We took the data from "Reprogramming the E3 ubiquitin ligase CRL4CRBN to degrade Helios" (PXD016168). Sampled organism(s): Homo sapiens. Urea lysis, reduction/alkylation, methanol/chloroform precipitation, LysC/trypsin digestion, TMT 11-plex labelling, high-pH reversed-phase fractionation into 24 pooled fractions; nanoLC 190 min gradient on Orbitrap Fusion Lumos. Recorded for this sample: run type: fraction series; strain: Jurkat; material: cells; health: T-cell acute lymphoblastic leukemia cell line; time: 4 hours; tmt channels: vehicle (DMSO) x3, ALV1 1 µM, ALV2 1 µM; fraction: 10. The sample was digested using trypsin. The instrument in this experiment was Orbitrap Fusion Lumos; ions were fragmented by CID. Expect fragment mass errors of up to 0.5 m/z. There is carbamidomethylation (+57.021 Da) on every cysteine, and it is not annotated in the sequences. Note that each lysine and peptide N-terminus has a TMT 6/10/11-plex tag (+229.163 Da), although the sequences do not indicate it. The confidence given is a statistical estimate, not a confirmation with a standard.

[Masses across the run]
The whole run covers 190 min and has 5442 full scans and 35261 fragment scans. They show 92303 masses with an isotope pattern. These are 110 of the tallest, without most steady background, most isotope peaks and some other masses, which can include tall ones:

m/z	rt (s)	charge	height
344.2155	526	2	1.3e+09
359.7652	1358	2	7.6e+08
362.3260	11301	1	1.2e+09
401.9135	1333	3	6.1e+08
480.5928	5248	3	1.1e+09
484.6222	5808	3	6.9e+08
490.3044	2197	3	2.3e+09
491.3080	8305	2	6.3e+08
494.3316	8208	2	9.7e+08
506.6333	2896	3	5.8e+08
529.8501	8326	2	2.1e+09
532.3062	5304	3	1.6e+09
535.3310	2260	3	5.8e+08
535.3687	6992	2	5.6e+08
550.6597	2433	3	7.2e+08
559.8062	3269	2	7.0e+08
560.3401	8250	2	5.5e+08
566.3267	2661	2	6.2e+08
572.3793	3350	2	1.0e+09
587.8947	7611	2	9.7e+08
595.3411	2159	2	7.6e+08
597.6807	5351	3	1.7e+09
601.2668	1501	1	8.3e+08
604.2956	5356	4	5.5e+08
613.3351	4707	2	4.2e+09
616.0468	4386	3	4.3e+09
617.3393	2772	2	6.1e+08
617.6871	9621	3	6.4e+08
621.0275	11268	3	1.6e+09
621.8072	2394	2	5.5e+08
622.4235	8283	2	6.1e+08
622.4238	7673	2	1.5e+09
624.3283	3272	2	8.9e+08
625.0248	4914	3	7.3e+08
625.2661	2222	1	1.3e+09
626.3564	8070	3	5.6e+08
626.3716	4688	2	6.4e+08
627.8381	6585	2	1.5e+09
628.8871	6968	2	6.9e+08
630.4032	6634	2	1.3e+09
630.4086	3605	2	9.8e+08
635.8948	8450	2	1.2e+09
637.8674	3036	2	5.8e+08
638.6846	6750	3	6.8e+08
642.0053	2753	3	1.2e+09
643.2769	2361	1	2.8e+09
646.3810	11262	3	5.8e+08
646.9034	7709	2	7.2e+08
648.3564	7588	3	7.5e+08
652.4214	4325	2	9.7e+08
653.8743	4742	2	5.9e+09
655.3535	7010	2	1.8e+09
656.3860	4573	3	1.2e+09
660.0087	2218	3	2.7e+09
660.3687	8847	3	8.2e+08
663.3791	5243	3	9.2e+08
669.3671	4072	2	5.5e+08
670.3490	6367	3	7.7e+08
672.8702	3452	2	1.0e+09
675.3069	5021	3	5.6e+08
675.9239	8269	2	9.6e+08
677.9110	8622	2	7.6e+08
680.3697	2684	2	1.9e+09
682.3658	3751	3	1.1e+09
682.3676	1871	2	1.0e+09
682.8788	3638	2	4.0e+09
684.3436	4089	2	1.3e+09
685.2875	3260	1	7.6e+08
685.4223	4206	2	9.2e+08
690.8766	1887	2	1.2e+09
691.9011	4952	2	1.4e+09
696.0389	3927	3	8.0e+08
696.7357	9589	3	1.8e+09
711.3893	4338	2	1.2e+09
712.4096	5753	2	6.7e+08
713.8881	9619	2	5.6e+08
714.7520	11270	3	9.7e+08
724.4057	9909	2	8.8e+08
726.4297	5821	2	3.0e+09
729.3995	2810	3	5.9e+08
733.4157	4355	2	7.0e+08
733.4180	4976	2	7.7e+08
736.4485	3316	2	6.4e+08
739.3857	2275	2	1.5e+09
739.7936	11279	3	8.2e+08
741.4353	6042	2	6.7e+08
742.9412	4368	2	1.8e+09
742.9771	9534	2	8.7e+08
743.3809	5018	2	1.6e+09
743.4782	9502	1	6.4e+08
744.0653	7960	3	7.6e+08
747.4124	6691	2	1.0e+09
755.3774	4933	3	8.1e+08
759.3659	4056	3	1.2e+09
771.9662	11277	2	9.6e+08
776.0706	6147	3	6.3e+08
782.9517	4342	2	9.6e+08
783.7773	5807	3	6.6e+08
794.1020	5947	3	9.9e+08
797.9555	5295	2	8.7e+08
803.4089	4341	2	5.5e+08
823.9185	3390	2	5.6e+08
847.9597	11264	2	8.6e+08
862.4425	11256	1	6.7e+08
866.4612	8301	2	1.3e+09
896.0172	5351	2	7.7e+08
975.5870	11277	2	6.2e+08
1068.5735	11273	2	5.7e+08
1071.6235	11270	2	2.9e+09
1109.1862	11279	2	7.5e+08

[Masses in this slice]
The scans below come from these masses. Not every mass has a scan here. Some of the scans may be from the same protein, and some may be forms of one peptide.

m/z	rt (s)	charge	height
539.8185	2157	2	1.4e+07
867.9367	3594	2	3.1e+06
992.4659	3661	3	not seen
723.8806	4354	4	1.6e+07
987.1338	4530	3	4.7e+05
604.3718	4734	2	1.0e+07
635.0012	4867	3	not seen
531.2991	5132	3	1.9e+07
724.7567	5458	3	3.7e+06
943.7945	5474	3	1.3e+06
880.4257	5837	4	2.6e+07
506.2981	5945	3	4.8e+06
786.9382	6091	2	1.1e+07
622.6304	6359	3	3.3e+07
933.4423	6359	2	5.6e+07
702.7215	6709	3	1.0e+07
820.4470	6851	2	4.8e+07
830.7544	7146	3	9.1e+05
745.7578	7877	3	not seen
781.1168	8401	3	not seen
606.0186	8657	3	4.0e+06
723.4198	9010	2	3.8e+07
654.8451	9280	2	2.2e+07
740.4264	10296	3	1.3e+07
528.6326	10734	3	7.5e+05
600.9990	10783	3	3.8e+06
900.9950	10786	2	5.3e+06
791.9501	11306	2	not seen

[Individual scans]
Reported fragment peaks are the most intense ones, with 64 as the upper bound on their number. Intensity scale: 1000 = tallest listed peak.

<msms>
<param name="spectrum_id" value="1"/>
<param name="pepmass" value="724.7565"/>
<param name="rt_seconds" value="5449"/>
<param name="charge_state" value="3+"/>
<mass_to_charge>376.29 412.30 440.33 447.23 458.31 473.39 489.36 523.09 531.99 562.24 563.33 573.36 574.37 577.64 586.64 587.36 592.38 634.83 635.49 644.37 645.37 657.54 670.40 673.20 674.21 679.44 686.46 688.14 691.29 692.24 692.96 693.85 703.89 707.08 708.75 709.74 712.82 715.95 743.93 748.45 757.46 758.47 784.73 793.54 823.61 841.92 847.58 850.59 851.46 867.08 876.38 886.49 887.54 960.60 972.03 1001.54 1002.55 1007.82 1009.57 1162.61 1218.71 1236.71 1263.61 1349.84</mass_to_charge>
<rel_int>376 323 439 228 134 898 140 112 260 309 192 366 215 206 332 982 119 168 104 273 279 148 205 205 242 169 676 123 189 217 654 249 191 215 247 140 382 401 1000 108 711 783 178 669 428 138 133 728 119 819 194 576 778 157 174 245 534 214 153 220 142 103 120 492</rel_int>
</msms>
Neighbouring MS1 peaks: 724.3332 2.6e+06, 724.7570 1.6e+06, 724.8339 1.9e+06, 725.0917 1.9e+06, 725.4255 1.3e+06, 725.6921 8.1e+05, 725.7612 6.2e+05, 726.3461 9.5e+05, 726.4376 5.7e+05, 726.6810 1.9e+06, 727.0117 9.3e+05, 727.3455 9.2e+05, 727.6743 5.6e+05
Putative peptide: PLPPNVNTSSIHVNPK
How sure: confident, 99%
Protein: Pre-mRNA cleavage complex 2 protein Pcf11 (PCF11, O94913)
Marked peaks: y1 (376.29), y2 (473.39), y3 (587.36), y4 (686.46), y5 (823.61), y11++ (712.82), y14++ (867.08), b2 (440.33), b5 (748.45), b6 (847.58), b8++ (531.99), b10 (1236.71), b11 (1349.84), b12++ (743.93), b13++ (793.54), b14++ (850.59), y11-H2O++ (703.89), b10-H2O (1218.71), a2 (412.30)

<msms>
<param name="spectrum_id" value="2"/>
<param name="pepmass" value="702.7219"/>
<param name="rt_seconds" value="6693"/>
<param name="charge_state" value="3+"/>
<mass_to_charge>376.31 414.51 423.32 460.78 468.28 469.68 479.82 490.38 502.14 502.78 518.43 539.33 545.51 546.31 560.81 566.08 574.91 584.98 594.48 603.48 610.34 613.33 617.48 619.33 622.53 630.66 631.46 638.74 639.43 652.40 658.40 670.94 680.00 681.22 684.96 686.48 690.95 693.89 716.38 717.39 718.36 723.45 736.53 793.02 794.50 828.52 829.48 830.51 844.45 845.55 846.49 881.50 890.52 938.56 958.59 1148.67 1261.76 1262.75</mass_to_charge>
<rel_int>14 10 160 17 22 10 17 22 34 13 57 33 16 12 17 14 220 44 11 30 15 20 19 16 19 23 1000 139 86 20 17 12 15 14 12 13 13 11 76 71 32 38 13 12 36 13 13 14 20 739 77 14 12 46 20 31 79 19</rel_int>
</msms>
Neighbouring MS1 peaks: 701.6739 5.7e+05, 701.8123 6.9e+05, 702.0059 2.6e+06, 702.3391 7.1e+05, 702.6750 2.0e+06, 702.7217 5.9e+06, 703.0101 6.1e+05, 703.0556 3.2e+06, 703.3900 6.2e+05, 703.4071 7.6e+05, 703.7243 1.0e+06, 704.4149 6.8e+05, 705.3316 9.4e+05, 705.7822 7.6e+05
Putative peptide: TSSFAASGPLIPEENK
How sure: confident, 99%
Protein: AP-4 complex subunit beta-1 (AP4B1, Q9Y6B7)
Marked peaks: y2 (490.38), y5 (845.55), y5++ (423.32), y6 (958.59), y8++ (584.98), b4 (652.40), b5 (723.45), b6 (794.50), b8 (938.56), b9++ (518.43), b10 (1148.67), b10++ (574.91), b11 (1261.76), b11++ (631.46), y5 M+1 (846.49), b11 M+1 (1262.75)

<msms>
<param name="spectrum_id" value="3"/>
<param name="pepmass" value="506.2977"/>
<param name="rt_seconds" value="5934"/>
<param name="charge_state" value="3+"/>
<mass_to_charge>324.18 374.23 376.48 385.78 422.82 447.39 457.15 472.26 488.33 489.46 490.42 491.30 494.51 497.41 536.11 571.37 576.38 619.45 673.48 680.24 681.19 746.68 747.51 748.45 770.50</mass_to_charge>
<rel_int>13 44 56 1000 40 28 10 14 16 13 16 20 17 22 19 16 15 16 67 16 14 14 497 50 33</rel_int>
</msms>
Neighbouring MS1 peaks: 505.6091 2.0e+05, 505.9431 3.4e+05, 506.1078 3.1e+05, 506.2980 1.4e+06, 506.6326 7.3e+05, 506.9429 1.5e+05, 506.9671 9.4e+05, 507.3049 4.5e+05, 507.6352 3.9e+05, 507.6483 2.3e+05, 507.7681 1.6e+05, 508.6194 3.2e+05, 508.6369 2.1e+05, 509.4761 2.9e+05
Putative peptide: IEFQPPEAK
How sure: confident, 99%
Protein: (E3-independent) E2 ubiquitin-conjugating enzyme (UBE2O, Q9C0C9)
Marked peaks: y1 (376.48), y2 (447.39), y4 (673.48), y5 (770.50), y5++ (385.78), b4 (747.51), b4++ (374.23), b5++ (422.82), b4 M+1 (748.45)

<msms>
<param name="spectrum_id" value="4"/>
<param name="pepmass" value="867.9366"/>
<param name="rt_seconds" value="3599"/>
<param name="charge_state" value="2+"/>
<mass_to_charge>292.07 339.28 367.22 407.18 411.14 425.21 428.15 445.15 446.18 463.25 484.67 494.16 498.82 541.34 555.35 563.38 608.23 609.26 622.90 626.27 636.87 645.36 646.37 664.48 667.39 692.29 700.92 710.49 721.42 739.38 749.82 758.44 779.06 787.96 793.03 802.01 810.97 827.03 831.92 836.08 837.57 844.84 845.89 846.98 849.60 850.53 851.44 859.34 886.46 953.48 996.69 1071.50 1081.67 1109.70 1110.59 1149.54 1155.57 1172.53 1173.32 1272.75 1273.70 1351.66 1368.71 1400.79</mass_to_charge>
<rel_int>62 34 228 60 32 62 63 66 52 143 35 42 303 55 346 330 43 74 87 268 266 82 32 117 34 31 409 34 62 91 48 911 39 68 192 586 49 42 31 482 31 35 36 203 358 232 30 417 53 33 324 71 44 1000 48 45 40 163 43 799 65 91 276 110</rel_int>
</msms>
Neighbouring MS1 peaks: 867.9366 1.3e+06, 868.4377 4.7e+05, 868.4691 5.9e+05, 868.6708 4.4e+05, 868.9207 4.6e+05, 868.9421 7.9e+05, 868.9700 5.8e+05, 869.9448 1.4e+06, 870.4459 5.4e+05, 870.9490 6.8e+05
Putative peptide: HPVTGQFLYQDSN
How sure: confident, 99%
Protein: Transferrin receptor protein 1 (TFRC, P02786)
Marked peaks: y4 (463.25), y5 (626.27), y6 (739.38), y7 (886.46), y9 (1071.50), y10 (1172.53), y12 (1368.71), b1 (367.22), b3 (563.38), b4 (664.48), b6 (849.60), b7 (996.69), b7++ (498.82), b8 (1109.70), b8++ (555.35), b9 (1272.75), b9++ (636.87), b10 (1400.79), b10++ (700.92), b11++ (758.44), b12++ (802.01), y4-H2O (445.15), y5-H2O (608.23), y5-NH3 (609.26), y10-NH3 (1155.57), y12-NH3 (1351.66), b12-H2O++ (793.03), a1 (339.28), a8 (1081.67), p-H2O++ (859.34), b6 M+1 (850.53), b8 M+1 (1110.59), b9 M+1 (1273.70)

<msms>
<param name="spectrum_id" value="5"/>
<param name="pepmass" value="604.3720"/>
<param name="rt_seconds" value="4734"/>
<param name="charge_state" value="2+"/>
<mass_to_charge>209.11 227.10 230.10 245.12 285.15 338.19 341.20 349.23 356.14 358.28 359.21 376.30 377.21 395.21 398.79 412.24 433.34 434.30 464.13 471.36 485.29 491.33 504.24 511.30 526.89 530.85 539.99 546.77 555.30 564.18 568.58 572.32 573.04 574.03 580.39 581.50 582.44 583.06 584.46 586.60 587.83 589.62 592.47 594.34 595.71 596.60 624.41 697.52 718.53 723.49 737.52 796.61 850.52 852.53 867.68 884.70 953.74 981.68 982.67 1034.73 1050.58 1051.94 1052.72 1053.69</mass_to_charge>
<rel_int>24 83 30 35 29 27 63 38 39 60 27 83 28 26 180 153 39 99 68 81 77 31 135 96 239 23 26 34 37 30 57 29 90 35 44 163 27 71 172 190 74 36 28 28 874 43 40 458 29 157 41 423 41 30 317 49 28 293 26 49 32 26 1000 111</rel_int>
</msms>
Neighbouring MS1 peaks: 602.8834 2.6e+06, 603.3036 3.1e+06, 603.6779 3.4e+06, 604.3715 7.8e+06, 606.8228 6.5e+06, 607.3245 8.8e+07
Putative peptide: QLLIVANAH
How sure: tentative, 50%
Other possibilities: QLILVANAH (tentative, 50%)
These differ only by I and L, which have the same mass.
Protein: CCR4-NOT transcription complex subunit 6-like (CNOT6L, Q96LI5) (or a close relative)
Marked peaks (first sequence): y2 (227.10), y3 (341.20), y4 (412.24), y5 (511.30), y6 (624.41), y7 (737.52), b1 (358.28), b2 (471.36), b3 (584.46), b4 (697.52), b5 (796.61), b6 (867.68), b7 (981.68), b8 (1052.72), y2-H2O (209.11), y4-NH3 (395.21), b8-H2O (1034.73), p-H2O++ (595.71), b7 M+1 (982.67), b8 M+1 (1053.69)

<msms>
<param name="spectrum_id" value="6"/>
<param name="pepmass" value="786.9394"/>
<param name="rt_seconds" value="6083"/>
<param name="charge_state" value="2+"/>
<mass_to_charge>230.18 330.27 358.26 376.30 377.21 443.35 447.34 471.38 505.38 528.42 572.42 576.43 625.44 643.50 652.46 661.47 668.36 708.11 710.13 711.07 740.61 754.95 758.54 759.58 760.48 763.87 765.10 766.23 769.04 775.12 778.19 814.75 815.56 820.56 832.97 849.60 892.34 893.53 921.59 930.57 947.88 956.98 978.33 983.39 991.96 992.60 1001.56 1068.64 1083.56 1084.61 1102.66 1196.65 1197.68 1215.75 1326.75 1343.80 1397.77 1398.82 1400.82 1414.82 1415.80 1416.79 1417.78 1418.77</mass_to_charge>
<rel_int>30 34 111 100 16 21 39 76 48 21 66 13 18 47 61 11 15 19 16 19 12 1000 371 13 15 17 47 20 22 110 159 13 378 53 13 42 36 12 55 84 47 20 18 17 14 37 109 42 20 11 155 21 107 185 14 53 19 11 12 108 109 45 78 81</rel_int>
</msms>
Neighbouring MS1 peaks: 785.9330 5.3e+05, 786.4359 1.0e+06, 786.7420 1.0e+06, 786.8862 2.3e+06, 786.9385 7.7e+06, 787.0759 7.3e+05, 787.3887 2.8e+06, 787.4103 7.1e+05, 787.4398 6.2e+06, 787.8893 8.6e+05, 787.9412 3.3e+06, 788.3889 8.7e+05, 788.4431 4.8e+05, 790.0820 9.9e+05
Putative peptide: QLTADYFEK
How sure: confident, 99%
Protein: AP-4 complex subunit beta-1 (AP4B1, Q9Y6B7)
Marked peaks: y1 (376.30), y2 (505.38), y3 (652.46), y4 (815.56), y5 (930.57), y6 (1001.56), y7 (1102.66), y8 (1215.75), b1 (358.26), b2 (471.38), b3 (572.42), b4 (643.50), b5 (758.54), b6 (921.59), b7 (1068.64), b8 (1197.68), b4-H2O (625.44), a1 (330.27), a2 (443.35), p-H2O++ (778.19), y1 M+1 (377.21), b5 M+1 (759.58)

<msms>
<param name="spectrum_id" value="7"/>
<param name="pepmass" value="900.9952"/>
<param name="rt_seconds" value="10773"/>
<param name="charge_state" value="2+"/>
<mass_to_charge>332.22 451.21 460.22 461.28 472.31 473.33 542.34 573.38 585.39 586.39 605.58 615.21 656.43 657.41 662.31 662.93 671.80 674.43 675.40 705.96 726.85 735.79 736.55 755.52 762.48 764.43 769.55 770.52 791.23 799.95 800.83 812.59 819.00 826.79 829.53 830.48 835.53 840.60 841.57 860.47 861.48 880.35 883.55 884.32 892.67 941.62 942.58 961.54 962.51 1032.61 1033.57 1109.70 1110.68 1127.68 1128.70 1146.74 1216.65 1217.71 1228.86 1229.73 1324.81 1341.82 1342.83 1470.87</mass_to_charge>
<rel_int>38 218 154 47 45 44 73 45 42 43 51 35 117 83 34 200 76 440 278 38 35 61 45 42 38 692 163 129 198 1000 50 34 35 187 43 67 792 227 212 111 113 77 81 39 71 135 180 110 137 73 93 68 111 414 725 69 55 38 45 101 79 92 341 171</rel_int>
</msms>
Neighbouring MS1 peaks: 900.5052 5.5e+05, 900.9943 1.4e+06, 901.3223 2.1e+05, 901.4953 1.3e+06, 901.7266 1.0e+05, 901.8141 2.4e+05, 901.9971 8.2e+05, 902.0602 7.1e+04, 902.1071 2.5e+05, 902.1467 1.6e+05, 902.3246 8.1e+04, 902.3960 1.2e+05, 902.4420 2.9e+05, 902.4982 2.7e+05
Putative peptide: NQLALATWTIQGAAN
How sure: confident, 99%
Protein: Transferrin receptor protein 1 (TFRC, P02786)
Marked peaks: y4 (332.22), y5 (460.22), y6 (573.38), y7 (674.43), y8 (860.47), y9 (961.54), y10 (1032.61), y12 (1216.65), b2 (472.31), b3 (585.39), b4 (656.43), b5 (769.55), b6 (840.60), b7 (941.62), b8 (1127.68), b9 (1228.86), b10 (1341.82), b8-H2O (1109.70), b8-NH3 (1110.68), b10-NH3 (1324.81), a6 (812.59), y5 M+1 (461.28), y12 M+1 (1217.71)

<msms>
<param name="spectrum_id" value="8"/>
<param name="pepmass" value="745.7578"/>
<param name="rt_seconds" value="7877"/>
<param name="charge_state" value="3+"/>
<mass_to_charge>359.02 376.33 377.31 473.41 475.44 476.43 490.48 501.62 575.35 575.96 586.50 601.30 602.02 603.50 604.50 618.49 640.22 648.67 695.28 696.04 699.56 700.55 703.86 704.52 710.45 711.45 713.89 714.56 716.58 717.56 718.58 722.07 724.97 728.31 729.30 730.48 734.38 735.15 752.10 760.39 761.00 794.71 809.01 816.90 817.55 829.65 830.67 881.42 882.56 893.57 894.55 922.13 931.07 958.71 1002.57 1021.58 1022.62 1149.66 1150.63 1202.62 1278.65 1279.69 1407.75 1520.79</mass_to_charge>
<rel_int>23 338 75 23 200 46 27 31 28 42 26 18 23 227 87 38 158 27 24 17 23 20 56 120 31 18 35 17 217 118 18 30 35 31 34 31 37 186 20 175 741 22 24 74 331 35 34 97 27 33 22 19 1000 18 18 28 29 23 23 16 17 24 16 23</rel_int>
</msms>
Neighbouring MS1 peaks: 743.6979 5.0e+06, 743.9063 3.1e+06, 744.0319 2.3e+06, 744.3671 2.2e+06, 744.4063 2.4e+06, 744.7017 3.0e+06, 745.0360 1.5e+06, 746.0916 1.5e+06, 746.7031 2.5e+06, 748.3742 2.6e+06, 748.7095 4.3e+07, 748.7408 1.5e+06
Putative peptide: FLQQM(ox)QQEQIIQVK
How sure: confident, 99%
Protein: Eukaryotic translation initiation factor 2D (EIF2D, P41214)
Marked peaks: y1 (376.33), y2 (475.44), y3 (603.50), y4 (716.58), y4++ (359.02), y5 (829.65), b2 (490.48), b3 (618.49), b5 (893.57), b6 (1021.58), b7 (1149.66), b7++ (575.35), b8 (1278.65), b8++ (640.22), b9++ (703.86), b10++ (760.39), b12++ (881.42), y3-NH3 (586.50), y4-NH3 (699.56), y2 M+1 (476.43), y3 M+1 (604.50), y4 M+1 (717.56), b5 M+1 (894.55)

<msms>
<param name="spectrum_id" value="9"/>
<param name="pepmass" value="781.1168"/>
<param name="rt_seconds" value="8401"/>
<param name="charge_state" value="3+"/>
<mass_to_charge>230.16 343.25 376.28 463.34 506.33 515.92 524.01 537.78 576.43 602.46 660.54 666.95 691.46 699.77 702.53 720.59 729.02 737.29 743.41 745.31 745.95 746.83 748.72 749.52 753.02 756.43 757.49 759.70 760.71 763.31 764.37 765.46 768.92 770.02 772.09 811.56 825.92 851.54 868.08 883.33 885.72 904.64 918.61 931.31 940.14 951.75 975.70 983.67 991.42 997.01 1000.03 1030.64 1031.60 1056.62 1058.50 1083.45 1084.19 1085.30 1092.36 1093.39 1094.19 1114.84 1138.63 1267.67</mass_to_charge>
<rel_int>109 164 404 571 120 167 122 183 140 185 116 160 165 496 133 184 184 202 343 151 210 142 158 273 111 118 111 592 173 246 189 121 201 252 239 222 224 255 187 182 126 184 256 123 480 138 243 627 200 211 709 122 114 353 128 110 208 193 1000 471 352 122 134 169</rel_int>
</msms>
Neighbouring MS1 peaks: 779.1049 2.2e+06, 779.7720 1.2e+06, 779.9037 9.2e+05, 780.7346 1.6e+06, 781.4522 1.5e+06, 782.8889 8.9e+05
Putative peptide: IYTIMSAEEVANGKK
How sure: confident, 99%
Protein: CCR4-NOT transcription complex subunit 6-like (CNOT6L, Q96LI5)
Marked peaks: y1 (376.28), y4 (904.64), y5 (975.70), y7++ (602.46), y8++ (666.95), y10++ (745.95), y11++ (811.56), y12++ (868.08), y13++ (918.61), y14++ (1000.03), b1 (343.25), b2 (506.33), b4 (720.59), b5 (851.54), b8 (1138.63), b9 (1267.67), b14++ (983.67), y6-H2O (1056.62), y9++ or b4-H2O (702.53)

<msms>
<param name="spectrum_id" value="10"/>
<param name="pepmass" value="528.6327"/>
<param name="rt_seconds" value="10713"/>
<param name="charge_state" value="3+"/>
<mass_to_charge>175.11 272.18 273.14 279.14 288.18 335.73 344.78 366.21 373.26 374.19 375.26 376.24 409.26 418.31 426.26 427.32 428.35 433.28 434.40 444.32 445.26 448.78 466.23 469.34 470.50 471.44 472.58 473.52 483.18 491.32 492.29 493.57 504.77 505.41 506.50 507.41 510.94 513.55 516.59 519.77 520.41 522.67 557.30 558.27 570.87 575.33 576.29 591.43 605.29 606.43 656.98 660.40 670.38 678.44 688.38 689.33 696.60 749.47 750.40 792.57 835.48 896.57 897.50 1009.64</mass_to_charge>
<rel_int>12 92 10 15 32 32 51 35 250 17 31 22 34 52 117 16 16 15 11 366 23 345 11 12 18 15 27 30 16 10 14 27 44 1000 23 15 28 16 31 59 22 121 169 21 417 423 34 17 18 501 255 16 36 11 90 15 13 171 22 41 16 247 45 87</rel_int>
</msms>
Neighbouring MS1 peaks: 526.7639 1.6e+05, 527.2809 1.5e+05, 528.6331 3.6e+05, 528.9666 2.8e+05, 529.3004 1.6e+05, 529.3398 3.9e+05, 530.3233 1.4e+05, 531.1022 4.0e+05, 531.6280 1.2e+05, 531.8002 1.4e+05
Putative peptide: VVYSAFLMATPR
How sure: confident, 99%
Protein: 116 kDa U5 small nuclear ribonucleoprotein component (EFTUD2, Q15029)
Marked peaks: y2 (272.18), y3 (373.26), y4 (444.32), y5 (575.33), y5++ (288.18), y6 (688.38), y6++ (344.78), y7 (835.48), y7++ (418.31), b5 (749.47), b6 (896.57), b6++ (448.78), b7 (1009.64), b7++ (505.41), b8++ (570.87), b9++ (606.43), b10++ (656.98), y4-H2O (426.26), y5-H2O (557.30), y6-H2O (670.38), y6-H2O++ (335.73), y7-H2O++ (409.26), p-H2O+++ (522.67), y3 M+1 (374.19), y4-H2O M+1 (427.32), y4 M+1 (445.26), y5 M+1 (576.29), y6 M+1 (689.33), b5 M+1 (750.40), b6 M+1 (897.50)

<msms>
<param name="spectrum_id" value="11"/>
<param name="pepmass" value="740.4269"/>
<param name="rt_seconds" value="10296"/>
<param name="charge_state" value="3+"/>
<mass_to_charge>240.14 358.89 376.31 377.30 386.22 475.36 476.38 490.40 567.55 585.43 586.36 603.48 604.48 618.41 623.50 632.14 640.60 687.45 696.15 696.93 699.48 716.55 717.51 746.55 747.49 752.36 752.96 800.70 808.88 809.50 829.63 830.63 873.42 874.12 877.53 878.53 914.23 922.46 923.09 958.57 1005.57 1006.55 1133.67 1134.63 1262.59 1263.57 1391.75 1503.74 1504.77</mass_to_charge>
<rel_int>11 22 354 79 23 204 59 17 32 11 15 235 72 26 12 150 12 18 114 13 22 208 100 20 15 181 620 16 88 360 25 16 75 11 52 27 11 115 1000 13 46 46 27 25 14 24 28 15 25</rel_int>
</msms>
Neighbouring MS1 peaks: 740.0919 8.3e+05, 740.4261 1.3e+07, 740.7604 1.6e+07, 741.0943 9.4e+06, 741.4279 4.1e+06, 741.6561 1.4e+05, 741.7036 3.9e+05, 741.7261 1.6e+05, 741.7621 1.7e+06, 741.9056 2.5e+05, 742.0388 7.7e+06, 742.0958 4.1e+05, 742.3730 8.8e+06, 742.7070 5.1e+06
Against scan 8, the neutral mass is about 15.99 Da lighter. Recurring here: that scan's b2, b3, y1, y2, y3, y4, y4++ and y5. Moved by the same mass, divided by the ion's charge: scan 8's b5 to 877.53, b6 to 1005.57, b7 to 1133.67, b7++ to 567.55, b8 to 1262.59.
Putative peptide: FLQQMQQEQIIQVK
How sure: confident, 99%
Protein: Eukaryotic translation initiation factor 2D (EIF2D, P41214)
Marked peaks: y1 (376.31), y2 (475.36), y3 (603.48), y4 (716.55), y4++ (358.89), y5 (829.63), b1 (377.30), b2 (490.40), b3 (618.41), b5 (877.53), b6 (1005.57), b7 (1133.67), b7++ (567.55), b8 (1262.59), b8++ (632.14), b9++ (696.15), b10 (1503.74), b10++ (752.36), b11++ (808.88), y4-NH3 (699.48), b13++ or y13++ (922.46), y2 M+1 (476.38), y3 M+1 (604.48), y4 M+1 (717.51), y5 M+1 (830.63), b5 M+1 (878.53), b7 M+1 (1134.63)

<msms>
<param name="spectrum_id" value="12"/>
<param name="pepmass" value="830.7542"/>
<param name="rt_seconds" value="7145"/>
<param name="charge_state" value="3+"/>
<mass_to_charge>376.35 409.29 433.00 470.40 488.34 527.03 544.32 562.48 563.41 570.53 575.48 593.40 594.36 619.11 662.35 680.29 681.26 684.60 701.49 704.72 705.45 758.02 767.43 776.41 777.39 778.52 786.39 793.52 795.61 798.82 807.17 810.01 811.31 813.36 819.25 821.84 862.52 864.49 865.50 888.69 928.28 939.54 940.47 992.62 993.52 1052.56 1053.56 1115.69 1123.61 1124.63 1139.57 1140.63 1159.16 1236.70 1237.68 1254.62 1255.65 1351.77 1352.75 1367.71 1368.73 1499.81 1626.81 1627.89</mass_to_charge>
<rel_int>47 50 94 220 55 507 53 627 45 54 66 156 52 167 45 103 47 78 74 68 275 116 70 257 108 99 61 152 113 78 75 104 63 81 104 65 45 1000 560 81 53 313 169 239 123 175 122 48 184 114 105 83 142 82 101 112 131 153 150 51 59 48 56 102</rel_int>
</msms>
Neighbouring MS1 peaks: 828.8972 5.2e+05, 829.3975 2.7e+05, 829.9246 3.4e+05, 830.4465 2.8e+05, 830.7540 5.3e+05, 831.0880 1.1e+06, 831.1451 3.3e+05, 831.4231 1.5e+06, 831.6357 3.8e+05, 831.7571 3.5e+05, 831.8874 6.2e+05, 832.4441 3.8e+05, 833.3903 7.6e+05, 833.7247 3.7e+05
Putative peptide: STGSVDYLALDFQPSSPSPHR
How sure: confident, 99%
Protein: GRB2-associated-binding protein 2 (GAB2, Q9UQC2)
Marked peaks: y3 (409.29), y5 (593.40), y6 (680.29), y7 (767.43), y8 (864.49), y8++ (433.00), y9 (992.62), y10 (1139.57), y10++ (570.53), y11 (1254.62), y12 (1367.71), y12++ (684.60), b7 (939.54), b7++ (470.40), b8 (1052.56), b8++ (527.03), b9 (1123.61), b10 (1236.70), b11 (1351.77), b13 (1626.81), b14++ (862.52), y6-H2O (662.35), b4-H2O (544.32), b4 or b9++ (562.48), b10++ or y11-H2O++ (619.11), b6 or y14++ (776.41), y5 M+1 (594.36), y6 M+1 (681.26), y8 M+1 (865.50), b7 M+1 (940.47), y9 M+1 (993.52), b8 M+1 (1053.56), b9 M+1 (1124.63), y10 M+1 (1140.63), b11 M+1 (1352.75)

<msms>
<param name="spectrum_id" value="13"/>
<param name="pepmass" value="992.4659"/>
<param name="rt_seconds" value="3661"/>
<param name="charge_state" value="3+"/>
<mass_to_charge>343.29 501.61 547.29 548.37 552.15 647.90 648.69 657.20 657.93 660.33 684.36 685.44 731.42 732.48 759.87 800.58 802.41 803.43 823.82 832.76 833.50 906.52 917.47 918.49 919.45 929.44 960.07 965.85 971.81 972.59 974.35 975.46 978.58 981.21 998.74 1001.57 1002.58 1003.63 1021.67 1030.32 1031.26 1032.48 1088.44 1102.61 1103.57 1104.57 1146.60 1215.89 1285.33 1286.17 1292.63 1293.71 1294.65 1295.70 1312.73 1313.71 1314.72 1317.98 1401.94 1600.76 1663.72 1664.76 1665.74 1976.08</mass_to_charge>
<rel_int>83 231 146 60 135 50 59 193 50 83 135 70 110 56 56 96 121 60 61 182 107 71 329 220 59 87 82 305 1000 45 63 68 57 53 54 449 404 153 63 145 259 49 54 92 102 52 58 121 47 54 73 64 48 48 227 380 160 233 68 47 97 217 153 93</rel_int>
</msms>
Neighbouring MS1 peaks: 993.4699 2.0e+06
Putative peptide: TEEAAADGGGGM(ox)QNEPLTPGYHGFPAR
How sure: confident, 99%
Protein: Isoform 6 of RNA binding protein fox-1 homolog 2 (RBFOX2, O43251-6)
Marked peaks: y3 (343.29), y5 (547.29), y6 (684.36), y9 (1001.57), y9++ (501.61), y10 (1102.61), y10++ (552.15), y12 (1312.73), y12++ (657.20), y20++ (1030.32), b4 (660.33), b5 (731.42), b6 (802.41), b7 (917.47), b8 (974.35), b10 (1088.44), b12 (1292.63), b15 (1663.72), b15++ (832.76), b21++ (1146.60), y12-NH3 (1295.70), y15-H2O++ or y25-H2O+++ (833.50), y5 M+1 (548.37), y6 M+1 (685.44), b5 M+1 (732.48), b6 M+1 (803.43), b7 M+1 (918.49), b12 M+1 (1293.71)

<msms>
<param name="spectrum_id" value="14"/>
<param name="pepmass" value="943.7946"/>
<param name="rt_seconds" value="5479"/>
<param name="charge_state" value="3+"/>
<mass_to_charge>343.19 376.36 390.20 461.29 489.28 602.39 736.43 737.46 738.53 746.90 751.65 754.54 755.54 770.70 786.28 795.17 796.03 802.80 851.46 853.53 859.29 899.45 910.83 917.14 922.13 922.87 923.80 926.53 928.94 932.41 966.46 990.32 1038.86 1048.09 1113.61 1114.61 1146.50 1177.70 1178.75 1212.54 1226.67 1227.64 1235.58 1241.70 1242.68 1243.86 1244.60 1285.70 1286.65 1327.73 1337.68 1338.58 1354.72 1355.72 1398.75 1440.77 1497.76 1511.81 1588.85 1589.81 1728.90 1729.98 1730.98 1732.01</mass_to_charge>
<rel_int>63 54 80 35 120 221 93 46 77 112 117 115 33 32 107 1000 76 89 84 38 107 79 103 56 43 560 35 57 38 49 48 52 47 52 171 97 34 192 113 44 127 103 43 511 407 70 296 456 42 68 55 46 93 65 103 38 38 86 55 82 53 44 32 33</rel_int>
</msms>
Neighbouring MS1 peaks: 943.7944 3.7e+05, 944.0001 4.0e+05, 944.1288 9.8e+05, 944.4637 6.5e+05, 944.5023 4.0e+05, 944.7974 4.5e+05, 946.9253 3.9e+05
Putative peptide: IPVSQPGM(ox)ADPHQLFDDTSSAQSR
How sure: confident, 99%
Protein: Protein YIF1B (YIF1B, Q5BJH7)
Marked peaks: y3 (390.20), y4 (461.29), y7 (736.43), y8 (851.46), y9 (966.46), y10 (1113.61), y11 (1226.67), y12 (1354.72), y14 (1588.85), y14++ (795.17), b1 (343.19), b5 (754.54), b10 (1241.70), b12++ (738.53), b13++ (802.80), b14++ (859.29), y12-NH3 (1337.68), y14-H2O++ or y14-NH3++ (786.28), y7 M+1 (737.46), b5 M+1 (755.54), y10 M+1 (1114.61), y11 M+1 (1227.64), b10 M+1 (1242.68), y12-NH3 M+1 (1338.58), y12 M+1 (1355.72)

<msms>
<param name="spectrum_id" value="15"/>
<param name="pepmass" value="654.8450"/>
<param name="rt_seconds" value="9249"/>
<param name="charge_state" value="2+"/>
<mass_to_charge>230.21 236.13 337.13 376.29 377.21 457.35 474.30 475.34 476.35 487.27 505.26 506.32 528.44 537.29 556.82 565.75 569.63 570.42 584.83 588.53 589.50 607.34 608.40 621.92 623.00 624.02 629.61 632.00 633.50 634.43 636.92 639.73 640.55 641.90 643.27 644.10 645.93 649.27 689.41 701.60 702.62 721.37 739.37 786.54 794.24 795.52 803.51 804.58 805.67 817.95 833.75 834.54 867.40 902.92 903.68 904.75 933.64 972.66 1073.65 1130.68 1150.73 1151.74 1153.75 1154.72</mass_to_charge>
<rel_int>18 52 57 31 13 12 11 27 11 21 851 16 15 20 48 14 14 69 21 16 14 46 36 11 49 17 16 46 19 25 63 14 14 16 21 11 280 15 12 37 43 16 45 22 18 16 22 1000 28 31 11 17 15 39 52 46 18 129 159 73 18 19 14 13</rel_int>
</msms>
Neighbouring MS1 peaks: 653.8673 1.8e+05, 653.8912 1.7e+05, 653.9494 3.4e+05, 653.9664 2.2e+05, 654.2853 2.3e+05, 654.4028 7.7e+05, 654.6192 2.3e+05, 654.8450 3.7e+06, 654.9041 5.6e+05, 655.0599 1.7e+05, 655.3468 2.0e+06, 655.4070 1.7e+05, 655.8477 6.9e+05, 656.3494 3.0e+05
Putative peptide: LNISFPATGC
How sure: confident, 99%
Protein: Small ribosomal subunit protein eS6 (RPS6, P62753)
Marked peaks: y2 (236.13), y3 (337.13), y5 (505.26), y7 (739.37), b3 (570.42), b5 (804.58), b7 (972.66), b8 (1073.65), b9 (1130.68), y5-H2O (487.27), y6-H2O (634.43), b5-H2O (786.54), p-H2O++ (645.93), y5 M+1 (506.32), b5 M+1 (805.67)

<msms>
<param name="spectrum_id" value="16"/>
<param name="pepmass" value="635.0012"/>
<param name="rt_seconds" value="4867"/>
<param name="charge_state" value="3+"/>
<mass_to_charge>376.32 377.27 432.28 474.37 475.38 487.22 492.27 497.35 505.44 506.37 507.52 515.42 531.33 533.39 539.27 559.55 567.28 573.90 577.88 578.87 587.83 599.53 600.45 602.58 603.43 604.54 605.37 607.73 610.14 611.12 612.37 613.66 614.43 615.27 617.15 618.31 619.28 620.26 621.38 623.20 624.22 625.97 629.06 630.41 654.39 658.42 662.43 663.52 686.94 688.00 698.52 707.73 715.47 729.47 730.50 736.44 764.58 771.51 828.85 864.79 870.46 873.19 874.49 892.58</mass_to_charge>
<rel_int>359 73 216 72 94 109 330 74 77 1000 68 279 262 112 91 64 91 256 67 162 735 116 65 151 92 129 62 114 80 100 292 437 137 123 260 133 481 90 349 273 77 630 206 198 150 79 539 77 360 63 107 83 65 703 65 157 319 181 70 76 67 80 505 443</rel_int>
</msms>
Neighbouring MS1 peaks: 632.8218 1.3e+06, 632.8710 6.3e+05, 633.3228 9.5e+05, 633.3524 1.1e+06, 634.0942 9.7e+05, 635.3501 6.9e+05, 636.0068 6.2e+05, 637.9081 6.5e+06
Putative peptide: GFVEPDHYVVVGAQ(deam)R
How sure: fairly confident, 95%
Protein: Transferrin receptor protein 1 (TFRC, P02786)
Marked peaks: y4 (432.28), y5 (531.33), y6 (630.41), y7 (729.47), y8 (892.58), y11++ (621.38), b3 (533.39), b4 (662.43), b6 (874.49), b7++ (506.37), b8++ (587.83), b10++ (686.94), b11++ (736.44), b7-H2O++ (497.35), b8-H2O++ (578.87), a3 (505.44), y9++ or b3-H2O (515.42), y6-H2O or y11-H2O++ (612.37), b4 M+1 (663.52), y7 M+1 (730.50)

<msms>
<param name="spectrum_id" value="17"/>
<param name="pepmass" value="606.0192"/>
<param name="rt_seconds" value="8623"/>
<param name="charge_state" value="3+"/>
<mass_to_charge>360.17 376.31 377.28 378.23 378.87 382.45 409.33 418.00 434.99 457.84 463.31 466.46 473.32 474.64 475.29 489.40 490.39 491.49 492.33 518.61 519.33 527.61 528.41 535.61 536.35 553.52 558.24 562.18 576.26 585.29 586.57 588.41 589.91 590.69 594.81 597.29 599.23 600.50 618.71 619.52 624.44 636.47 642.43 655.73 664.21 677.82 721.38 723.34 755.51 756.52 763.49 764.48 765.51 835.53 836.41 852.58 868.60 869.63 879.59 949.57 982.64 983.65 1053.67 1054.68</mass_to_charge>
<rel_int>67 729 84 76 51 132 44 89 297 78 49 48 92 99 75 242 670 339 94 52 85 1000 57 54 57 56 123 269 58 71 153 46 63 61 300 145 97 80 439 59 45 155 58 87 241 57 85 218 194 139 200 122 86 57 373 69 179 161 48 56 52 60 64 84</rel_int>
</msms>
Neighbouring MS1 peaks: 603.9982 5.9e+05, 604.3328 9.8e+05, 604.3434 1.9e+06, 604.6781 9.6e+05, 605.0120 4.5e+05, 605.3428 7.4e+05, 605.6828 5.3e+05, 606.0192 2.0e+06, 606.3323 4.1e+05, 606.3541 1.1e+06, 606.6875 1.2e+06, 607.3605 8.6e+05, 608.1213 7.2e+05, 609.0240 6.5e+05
Putative peptide: DPSLLINACLNK
How sure: confident, 99%
Protein: WD repeat-containing protein 13 (WDR13, Q9H1Z4)
Marked peaks: y1 (376.31), y2 (490.39), y4 (763.49), y4++ (382.45), y5++ (418.00), b4 (642.43), b5 (755.51), b6 (868.60), b6++ (434.99), b7 (982.64), b8 (1053.67), b8++ (527.61), b10++ (664.21), y2-NH3 (473.32), b4-H2O (624.44), y1 M+1 (377.28), y4 M+1 (764.48)

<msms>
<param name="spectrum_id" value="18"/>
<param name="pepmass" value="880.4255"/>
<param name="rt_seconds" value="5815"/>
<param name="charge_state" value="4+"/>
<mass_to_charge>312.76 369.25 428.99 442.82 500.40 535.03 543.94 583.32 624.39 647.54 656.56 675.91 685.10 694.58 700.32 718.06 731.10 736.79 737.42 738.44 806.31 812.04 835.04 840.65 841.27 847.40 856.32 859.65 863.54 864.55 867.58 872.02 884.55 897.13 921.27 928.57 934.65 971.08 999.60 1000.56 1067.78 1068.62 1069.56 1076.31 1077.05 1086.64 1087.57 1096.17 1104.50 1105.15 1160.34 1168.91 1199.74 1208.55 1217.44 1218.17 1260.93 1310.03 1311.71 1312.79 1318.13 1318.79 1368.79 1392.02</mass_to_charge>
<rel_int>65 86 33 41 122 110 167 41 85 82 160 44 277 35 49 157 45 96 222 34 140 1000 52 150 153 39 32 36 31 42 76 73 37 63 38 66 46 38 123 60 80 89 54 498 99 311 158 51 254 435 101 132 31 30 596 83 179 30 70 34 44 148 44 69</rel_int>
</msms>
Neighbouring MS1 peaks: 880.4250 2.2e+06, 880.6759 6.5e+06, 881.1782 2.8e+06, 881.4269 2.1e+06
Putative peptide: HEQIFDSPQGPNFNGPHGPGNQSFSNPLNR
How sure: confident, 99%
Protein: Pre-mRNA cleavage complex 2 protein Pcf11 (PCF11, O94913)
Marked peaks: y6 (700.32), y7 (847.40), y8 (934.65), y13++ (694.58), y17++ (897.13), y20++ (1076.31), y20+++ (718.06), y21++ (1104.50), y21+++ (736.79), y22++ (1168.91), y23++ (1217.44), y24++ (1260.93), y25++ (1318.13), y26++ (1392.02), b3 (624.39), b3++ (312.76), b4 (737.42), b4++ (369.25), b5 (884.55), b5++ (442.82), b6 (999.60), b6++ (500.40), b7 (1086.64), b7++ (543.94), b9 (1311.71), b9++ (656.56), b10 (1368.79), b10++ (685.10), b5-NH3 (867.58), b7-H2O (1068.62), y18+++ or b9-H2O++ (647.54), b4 M+1 (738.44), b6 M+1 (1000.56), b7 M+1 (1087.57)

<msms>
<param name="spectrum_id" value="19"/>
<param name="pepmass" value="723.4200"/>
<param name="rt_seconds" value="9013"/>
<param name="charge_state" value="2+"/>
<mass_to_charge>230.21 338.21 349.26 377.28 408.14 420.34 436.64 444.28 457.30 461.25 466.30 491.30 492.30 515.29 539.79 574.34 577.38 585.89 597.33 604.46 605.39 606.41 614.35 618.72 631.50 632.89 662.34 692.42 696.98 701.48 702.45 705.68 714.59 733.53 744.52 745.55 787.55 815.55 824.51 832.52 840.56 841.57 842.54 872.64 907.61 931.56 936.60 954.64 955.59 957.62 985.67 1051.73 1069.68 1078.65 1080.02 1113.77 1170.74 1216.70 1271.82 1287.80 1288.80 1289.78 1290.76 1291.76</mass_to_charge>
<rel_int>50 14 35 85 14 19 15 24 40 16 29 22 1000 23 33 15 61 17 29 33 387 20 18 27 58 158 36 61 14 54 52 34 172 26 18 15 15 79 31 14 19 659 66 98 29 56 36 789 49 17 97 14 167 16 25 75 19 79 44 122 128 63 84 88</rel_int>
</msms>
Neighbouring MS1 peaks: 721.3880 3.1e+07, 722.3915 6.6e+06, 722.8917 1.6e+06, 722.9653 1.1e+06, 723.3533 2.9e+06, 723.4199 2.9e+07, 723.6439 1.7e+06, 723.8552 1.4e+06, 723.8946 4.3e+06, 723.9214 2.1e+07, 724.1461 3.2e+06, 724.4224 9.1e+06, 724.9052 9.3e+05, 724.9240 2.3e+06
Putative peptide: FDIPLGLQGTR
How sure: confident, 99%
Protein: Pre-mRNA cleavage complex 2 protein Pcf11 (PCF11, O94913)
Marked peaks: y6 (631.50), y8 (841.57), y9 (954.64), y10 (1069.68), b1 (377.28), b2 (492.30), b3 (605.39), b4 (702.45), b5 (815.55), b6 (872.64), b7 (985.67), b8 (1113.77), b9 (1170.74), b10 (1271.82), y4-NH3 (444.28), y8-NH3 (824.51), y9-H2O (936.60), a1 (349.26), a3 (577.38), p-H2O++ (714.59), b3 M+1 (606.41), y8 M+1 (842.54), y9 M+1 (955.59)

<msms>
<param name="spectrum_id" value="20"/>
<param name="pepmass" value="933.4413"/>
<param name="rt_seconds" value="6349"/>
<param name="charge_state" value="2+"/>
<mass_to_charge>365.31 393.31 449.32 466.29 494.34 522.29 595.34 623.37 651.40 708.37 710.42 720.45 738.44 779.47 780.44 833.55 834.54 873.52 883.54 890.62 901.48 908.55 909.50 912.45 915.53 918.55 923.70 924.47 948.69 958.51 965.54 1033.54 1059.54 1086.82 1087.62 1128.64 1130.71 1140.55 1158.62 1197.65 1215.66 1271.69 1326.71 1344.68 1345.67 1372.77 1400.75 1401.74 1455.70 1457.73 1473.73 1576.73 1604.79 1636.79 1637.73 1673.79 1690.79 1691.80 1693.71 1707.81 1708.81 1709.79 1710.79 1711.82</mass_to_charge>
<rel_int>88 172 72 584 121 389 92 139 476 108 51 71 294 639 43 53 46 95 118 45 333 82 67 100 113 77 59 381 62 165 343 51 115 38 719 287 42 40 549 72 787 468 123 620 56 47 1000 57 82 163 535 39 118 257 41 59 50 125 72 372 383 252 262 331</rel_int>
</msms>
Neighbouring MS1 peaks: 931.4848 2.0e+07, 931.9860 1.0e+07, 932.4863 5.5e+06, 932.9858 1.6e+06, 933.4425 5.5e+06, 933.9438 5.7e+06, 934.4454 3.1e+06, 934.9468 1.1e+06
Putative peptide: YEESYGEALEGFSR
How sure: confident, 99%
Protein: Tetratricopeptide repeat protein 5 (TTC5, Q8N0Z6)
Marked peaks: y4 (466.29), y5 (595.34), y6 (708.37), y7 (779.47), y8 (908.55), y9 (965.54), y10 (1128.64), y11 (1215.66), y12 (1344.68), y13 (1473.73), b1 (393.31), b2 (522.29), b3 (651.40), b4 (738.44), b5 (901.48), b6 (958.51), b7 (1087.62), b8 (1158.62), b9 (1271.69), b10 (1400.75), b11 (1457.73), b12 (1604.79), b13 (1691.80), y4-NH3 (449.32), y8-H2O (890.62), y11-H2O (1197.65), y12-H2O (1326.71), y13-H2O (1455.70), b4-H2O (720.45), b5-H2O (883.54), b8-H2O (1140.55), b13-H2O (1673.79), a1 (365.31), a2 (494.34), a3 (623.37), a4 (710.42), a5 (873.52), a7 (1059.54), a10 (1372.77), a12 (1576.73), p-H2O++ (924.47), y7 M+1 (780.44), y12 M+1 (1345.67), b10 M+1 (1401.74)

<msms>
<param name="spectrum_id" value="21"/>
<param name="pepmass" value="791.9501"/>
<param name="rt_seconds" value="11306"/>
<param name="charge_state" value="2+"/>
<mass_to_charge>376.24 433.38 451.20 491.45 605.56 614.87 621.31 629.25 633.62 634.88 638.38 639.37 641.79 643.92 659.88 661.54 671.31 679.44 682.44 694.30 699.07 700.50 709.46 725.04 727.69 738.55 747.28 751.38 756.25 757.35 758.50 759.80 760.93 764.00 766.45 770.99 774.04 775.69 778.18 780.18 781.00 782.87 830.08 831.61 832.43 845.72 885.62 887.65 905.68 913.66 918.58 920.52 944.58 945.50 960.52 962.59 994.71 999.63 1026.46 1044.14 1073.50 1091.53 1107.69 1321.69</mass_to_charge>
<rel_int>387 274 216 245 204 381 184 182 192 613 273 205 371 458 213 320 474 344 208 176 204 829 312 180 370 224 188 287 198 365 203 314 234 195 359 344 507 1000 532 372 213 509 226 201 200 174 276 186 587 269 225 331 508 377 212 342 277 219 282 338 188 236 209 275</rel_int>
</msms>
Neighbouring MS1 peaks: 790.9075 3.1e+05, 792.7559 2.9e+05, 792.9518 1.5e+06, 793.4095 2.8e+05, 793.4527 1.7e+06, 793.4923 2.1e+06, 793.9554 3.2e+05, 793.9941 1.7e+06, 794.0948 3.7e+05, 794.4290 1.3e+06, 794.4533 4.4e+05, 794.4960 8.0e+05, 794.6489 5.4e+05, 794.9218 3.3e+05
Putative peptide: no peptide assigned

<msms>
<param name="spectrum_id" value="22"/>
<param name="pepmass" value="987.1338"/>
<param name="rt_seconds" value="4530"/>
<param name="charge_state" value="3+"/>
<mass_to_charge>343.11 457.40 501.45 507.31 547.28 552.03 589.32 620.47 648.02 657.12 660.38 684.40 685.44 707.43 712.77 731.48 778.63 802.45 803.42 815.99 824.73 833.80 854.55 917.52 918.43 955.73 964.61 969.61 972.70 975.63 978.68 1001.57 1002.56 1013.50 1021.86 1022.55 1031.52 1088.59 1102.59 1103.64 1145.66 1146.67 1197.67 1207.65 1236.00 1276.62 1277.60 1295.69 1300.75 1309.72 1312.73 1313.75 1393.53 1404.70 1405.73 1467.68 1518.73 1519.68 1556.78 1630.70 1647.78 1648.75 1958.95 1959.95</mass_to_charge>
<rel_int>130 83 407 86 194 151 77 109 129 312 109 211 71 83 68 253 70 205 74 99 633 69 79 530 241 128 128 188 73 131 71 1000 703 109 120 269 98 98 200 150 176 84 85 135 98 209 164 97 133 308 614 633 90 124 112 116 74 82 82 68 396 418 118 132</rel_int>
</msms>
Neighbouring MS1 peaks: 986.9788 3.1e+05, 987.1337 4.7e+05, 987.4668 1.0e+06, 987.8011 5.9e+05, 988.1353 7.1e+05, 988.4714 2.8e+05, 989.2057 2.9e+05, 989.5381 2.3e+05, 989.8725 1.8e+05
Compared with scan 13, this peptide measures about 16.00 Da lighter. The peaks in common include scan 13's y5, y6, y9, y9++, y10, y10++, y12 and y12++. Moved by the same mass, divided by the ion's charge: scan 13's b12 to 1276.62, b15 to 1647.78, b15++ to 824.73, y20++ to 1021.86.
Putative peptide: TEEAAADGGGGMQNEPLTPGYHGFPAR
How sure: confident, 99%
Protein: Isoform 6 of RNA binding protein fox-1 homolog 2 (RBFOX2, O43251-6)
Marked peaks: y5 (547.28), y6 (684.40), y9 (1001.57), y9++ (501.45), y10 (1102.59), y10++ (552.03), y12 (1312.73), y12++ (657.12), y14++ (778.63), y20++ (1021.86), b3 (589.32), b4 (660.38), b5 (731.48), b6 (802.45), b7 (917.52), b9 (1031.52), b10 (1088.59), b11 (1145.66), b12 (1276.62), b13 (1404.70), b14 (1518.73), b15 (1647.78), b15++ (824.73), b18 (1958.95), b23++ (1236.00), b26++ (1393.53), y11-H2O (1197.67), y12-NH3 (1295.69), b15-NH3 (1630.70), y6 M+1 (685.44), b6 M+1 (803.42), b7 M+1 (918.43), y9 M+1 (1002.56), y10 M+1 (1103.64), b11 M+1 (1146.67), b12 M+1 (1277.60), y12 M+1 (1313.75), b13 M+1 (1405.73), b14 M+1 (1519.68), b15 M+1 (1648.75), b18 M+1 (1959.95)

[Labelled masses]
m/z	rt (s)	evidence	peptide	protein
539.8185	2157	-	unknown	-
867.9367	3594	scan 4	HPVTGQFLYQDSN	TFRC
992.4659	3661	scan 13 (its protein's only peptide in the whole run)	TEEAAADGGGGM(ox)QNEPLTPGYHGFPAR	RBFOX2 (rests on one peptide)
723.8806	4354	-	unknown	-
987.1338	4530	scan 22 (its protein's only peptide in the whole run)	TEEAAADGGGGMQNEPLTPGYHGFPAR	RBFOX2 (rests on one peptide)
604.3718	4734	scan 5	QLLIVANAH (I or L uncertain)	CNOT6L (or a close relative)
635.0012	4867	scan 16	GFVEPDHYVVVGAQ(deam)R	TFRC
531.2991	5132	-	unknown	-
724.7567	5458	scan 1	PLPPNVNTSSIHVNPK	PCF11
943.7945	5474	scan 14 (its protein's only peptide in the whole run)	IPVSQPGM(ox)ADPHQLFDDTSSAQSR	YIF1B (rests on one peptide)
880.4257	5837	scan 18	HEQIFDSPQGPNFNGPHGPGNQSFSNPLNR	PCF11
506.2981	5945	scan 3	IEFQPPEAK	UBE2O
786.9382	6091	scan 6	QLTADYFEK	AP4B1
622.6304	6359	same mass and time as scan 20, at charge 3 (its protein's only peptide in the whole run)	YEESYGEALEGFSR	TTC5 (rests on one peptide)
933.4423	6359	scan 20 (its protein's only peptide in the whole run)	YEESYGEALEGFSR	TTC5 (rests on one peptide)
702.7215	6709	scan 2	TSSFAASGPLIPEENK	AP4B1
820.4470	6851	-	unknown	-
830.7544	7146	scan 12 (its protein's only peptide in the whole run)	STGSVDYLALDFQPSSPSPHR	GAB2 (rests on one peptide)
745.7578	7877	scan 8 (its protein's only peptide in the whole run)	FLQQM(ox)QQEQIIQVK	EIF2D (rests on one peptide)
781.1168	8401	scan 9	IYTIMSAEEVANGKK	CNOT6L
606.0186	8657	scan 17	DPSLLINACLNK	WDR13
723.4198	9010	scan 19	FDIPLGLQGTR	PCF11
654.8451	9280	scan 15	LNISFPATGC	RPS6
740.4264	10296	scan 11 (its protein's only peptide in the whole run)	FLQQMQQEQIIQVK	EIF2D (rests on one peptide)
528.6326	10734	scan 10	VVYSAFLMATPR	EFTUD2
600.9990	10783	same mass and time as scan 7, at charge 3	NQLALATWTIQGAAN	TFRC
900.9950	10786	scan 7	NQLALATWTIQGAAN	TFRC
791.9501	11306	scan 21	unknown	-

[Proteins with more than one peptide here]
- Scans 1, 18 and 19: 3 peptides of Pre-mRNA cleavage complex 2 protein Pcf11 (PCF11, O94913). These scans cover residues 149-164, 1105-1115 and 1155-1184 of its 1555 residues.
- Scans 2 and 6: 2 peptides of AP-4 complex subunit beta-1 (AP4B1, Q9Y6B7). These scans cover residues 591-606 and 625-633 of its 739 residues.
- Scans 4, 7 and 16: 3 peptides of Transferrin receptor protein 1 (TFRC, P02786). These scans cover residues 395-409, 515-527 and 733-747 of its 760 residues.
- Scans 5 and 9: 2 peptides of CCR4-NOT transcription complex subunit 6-like (CNOT6L, Q96LI5). These scans cover residues 19-33 and 352-360 of its 555 residues. 1 of the peptides could also come from a close relative.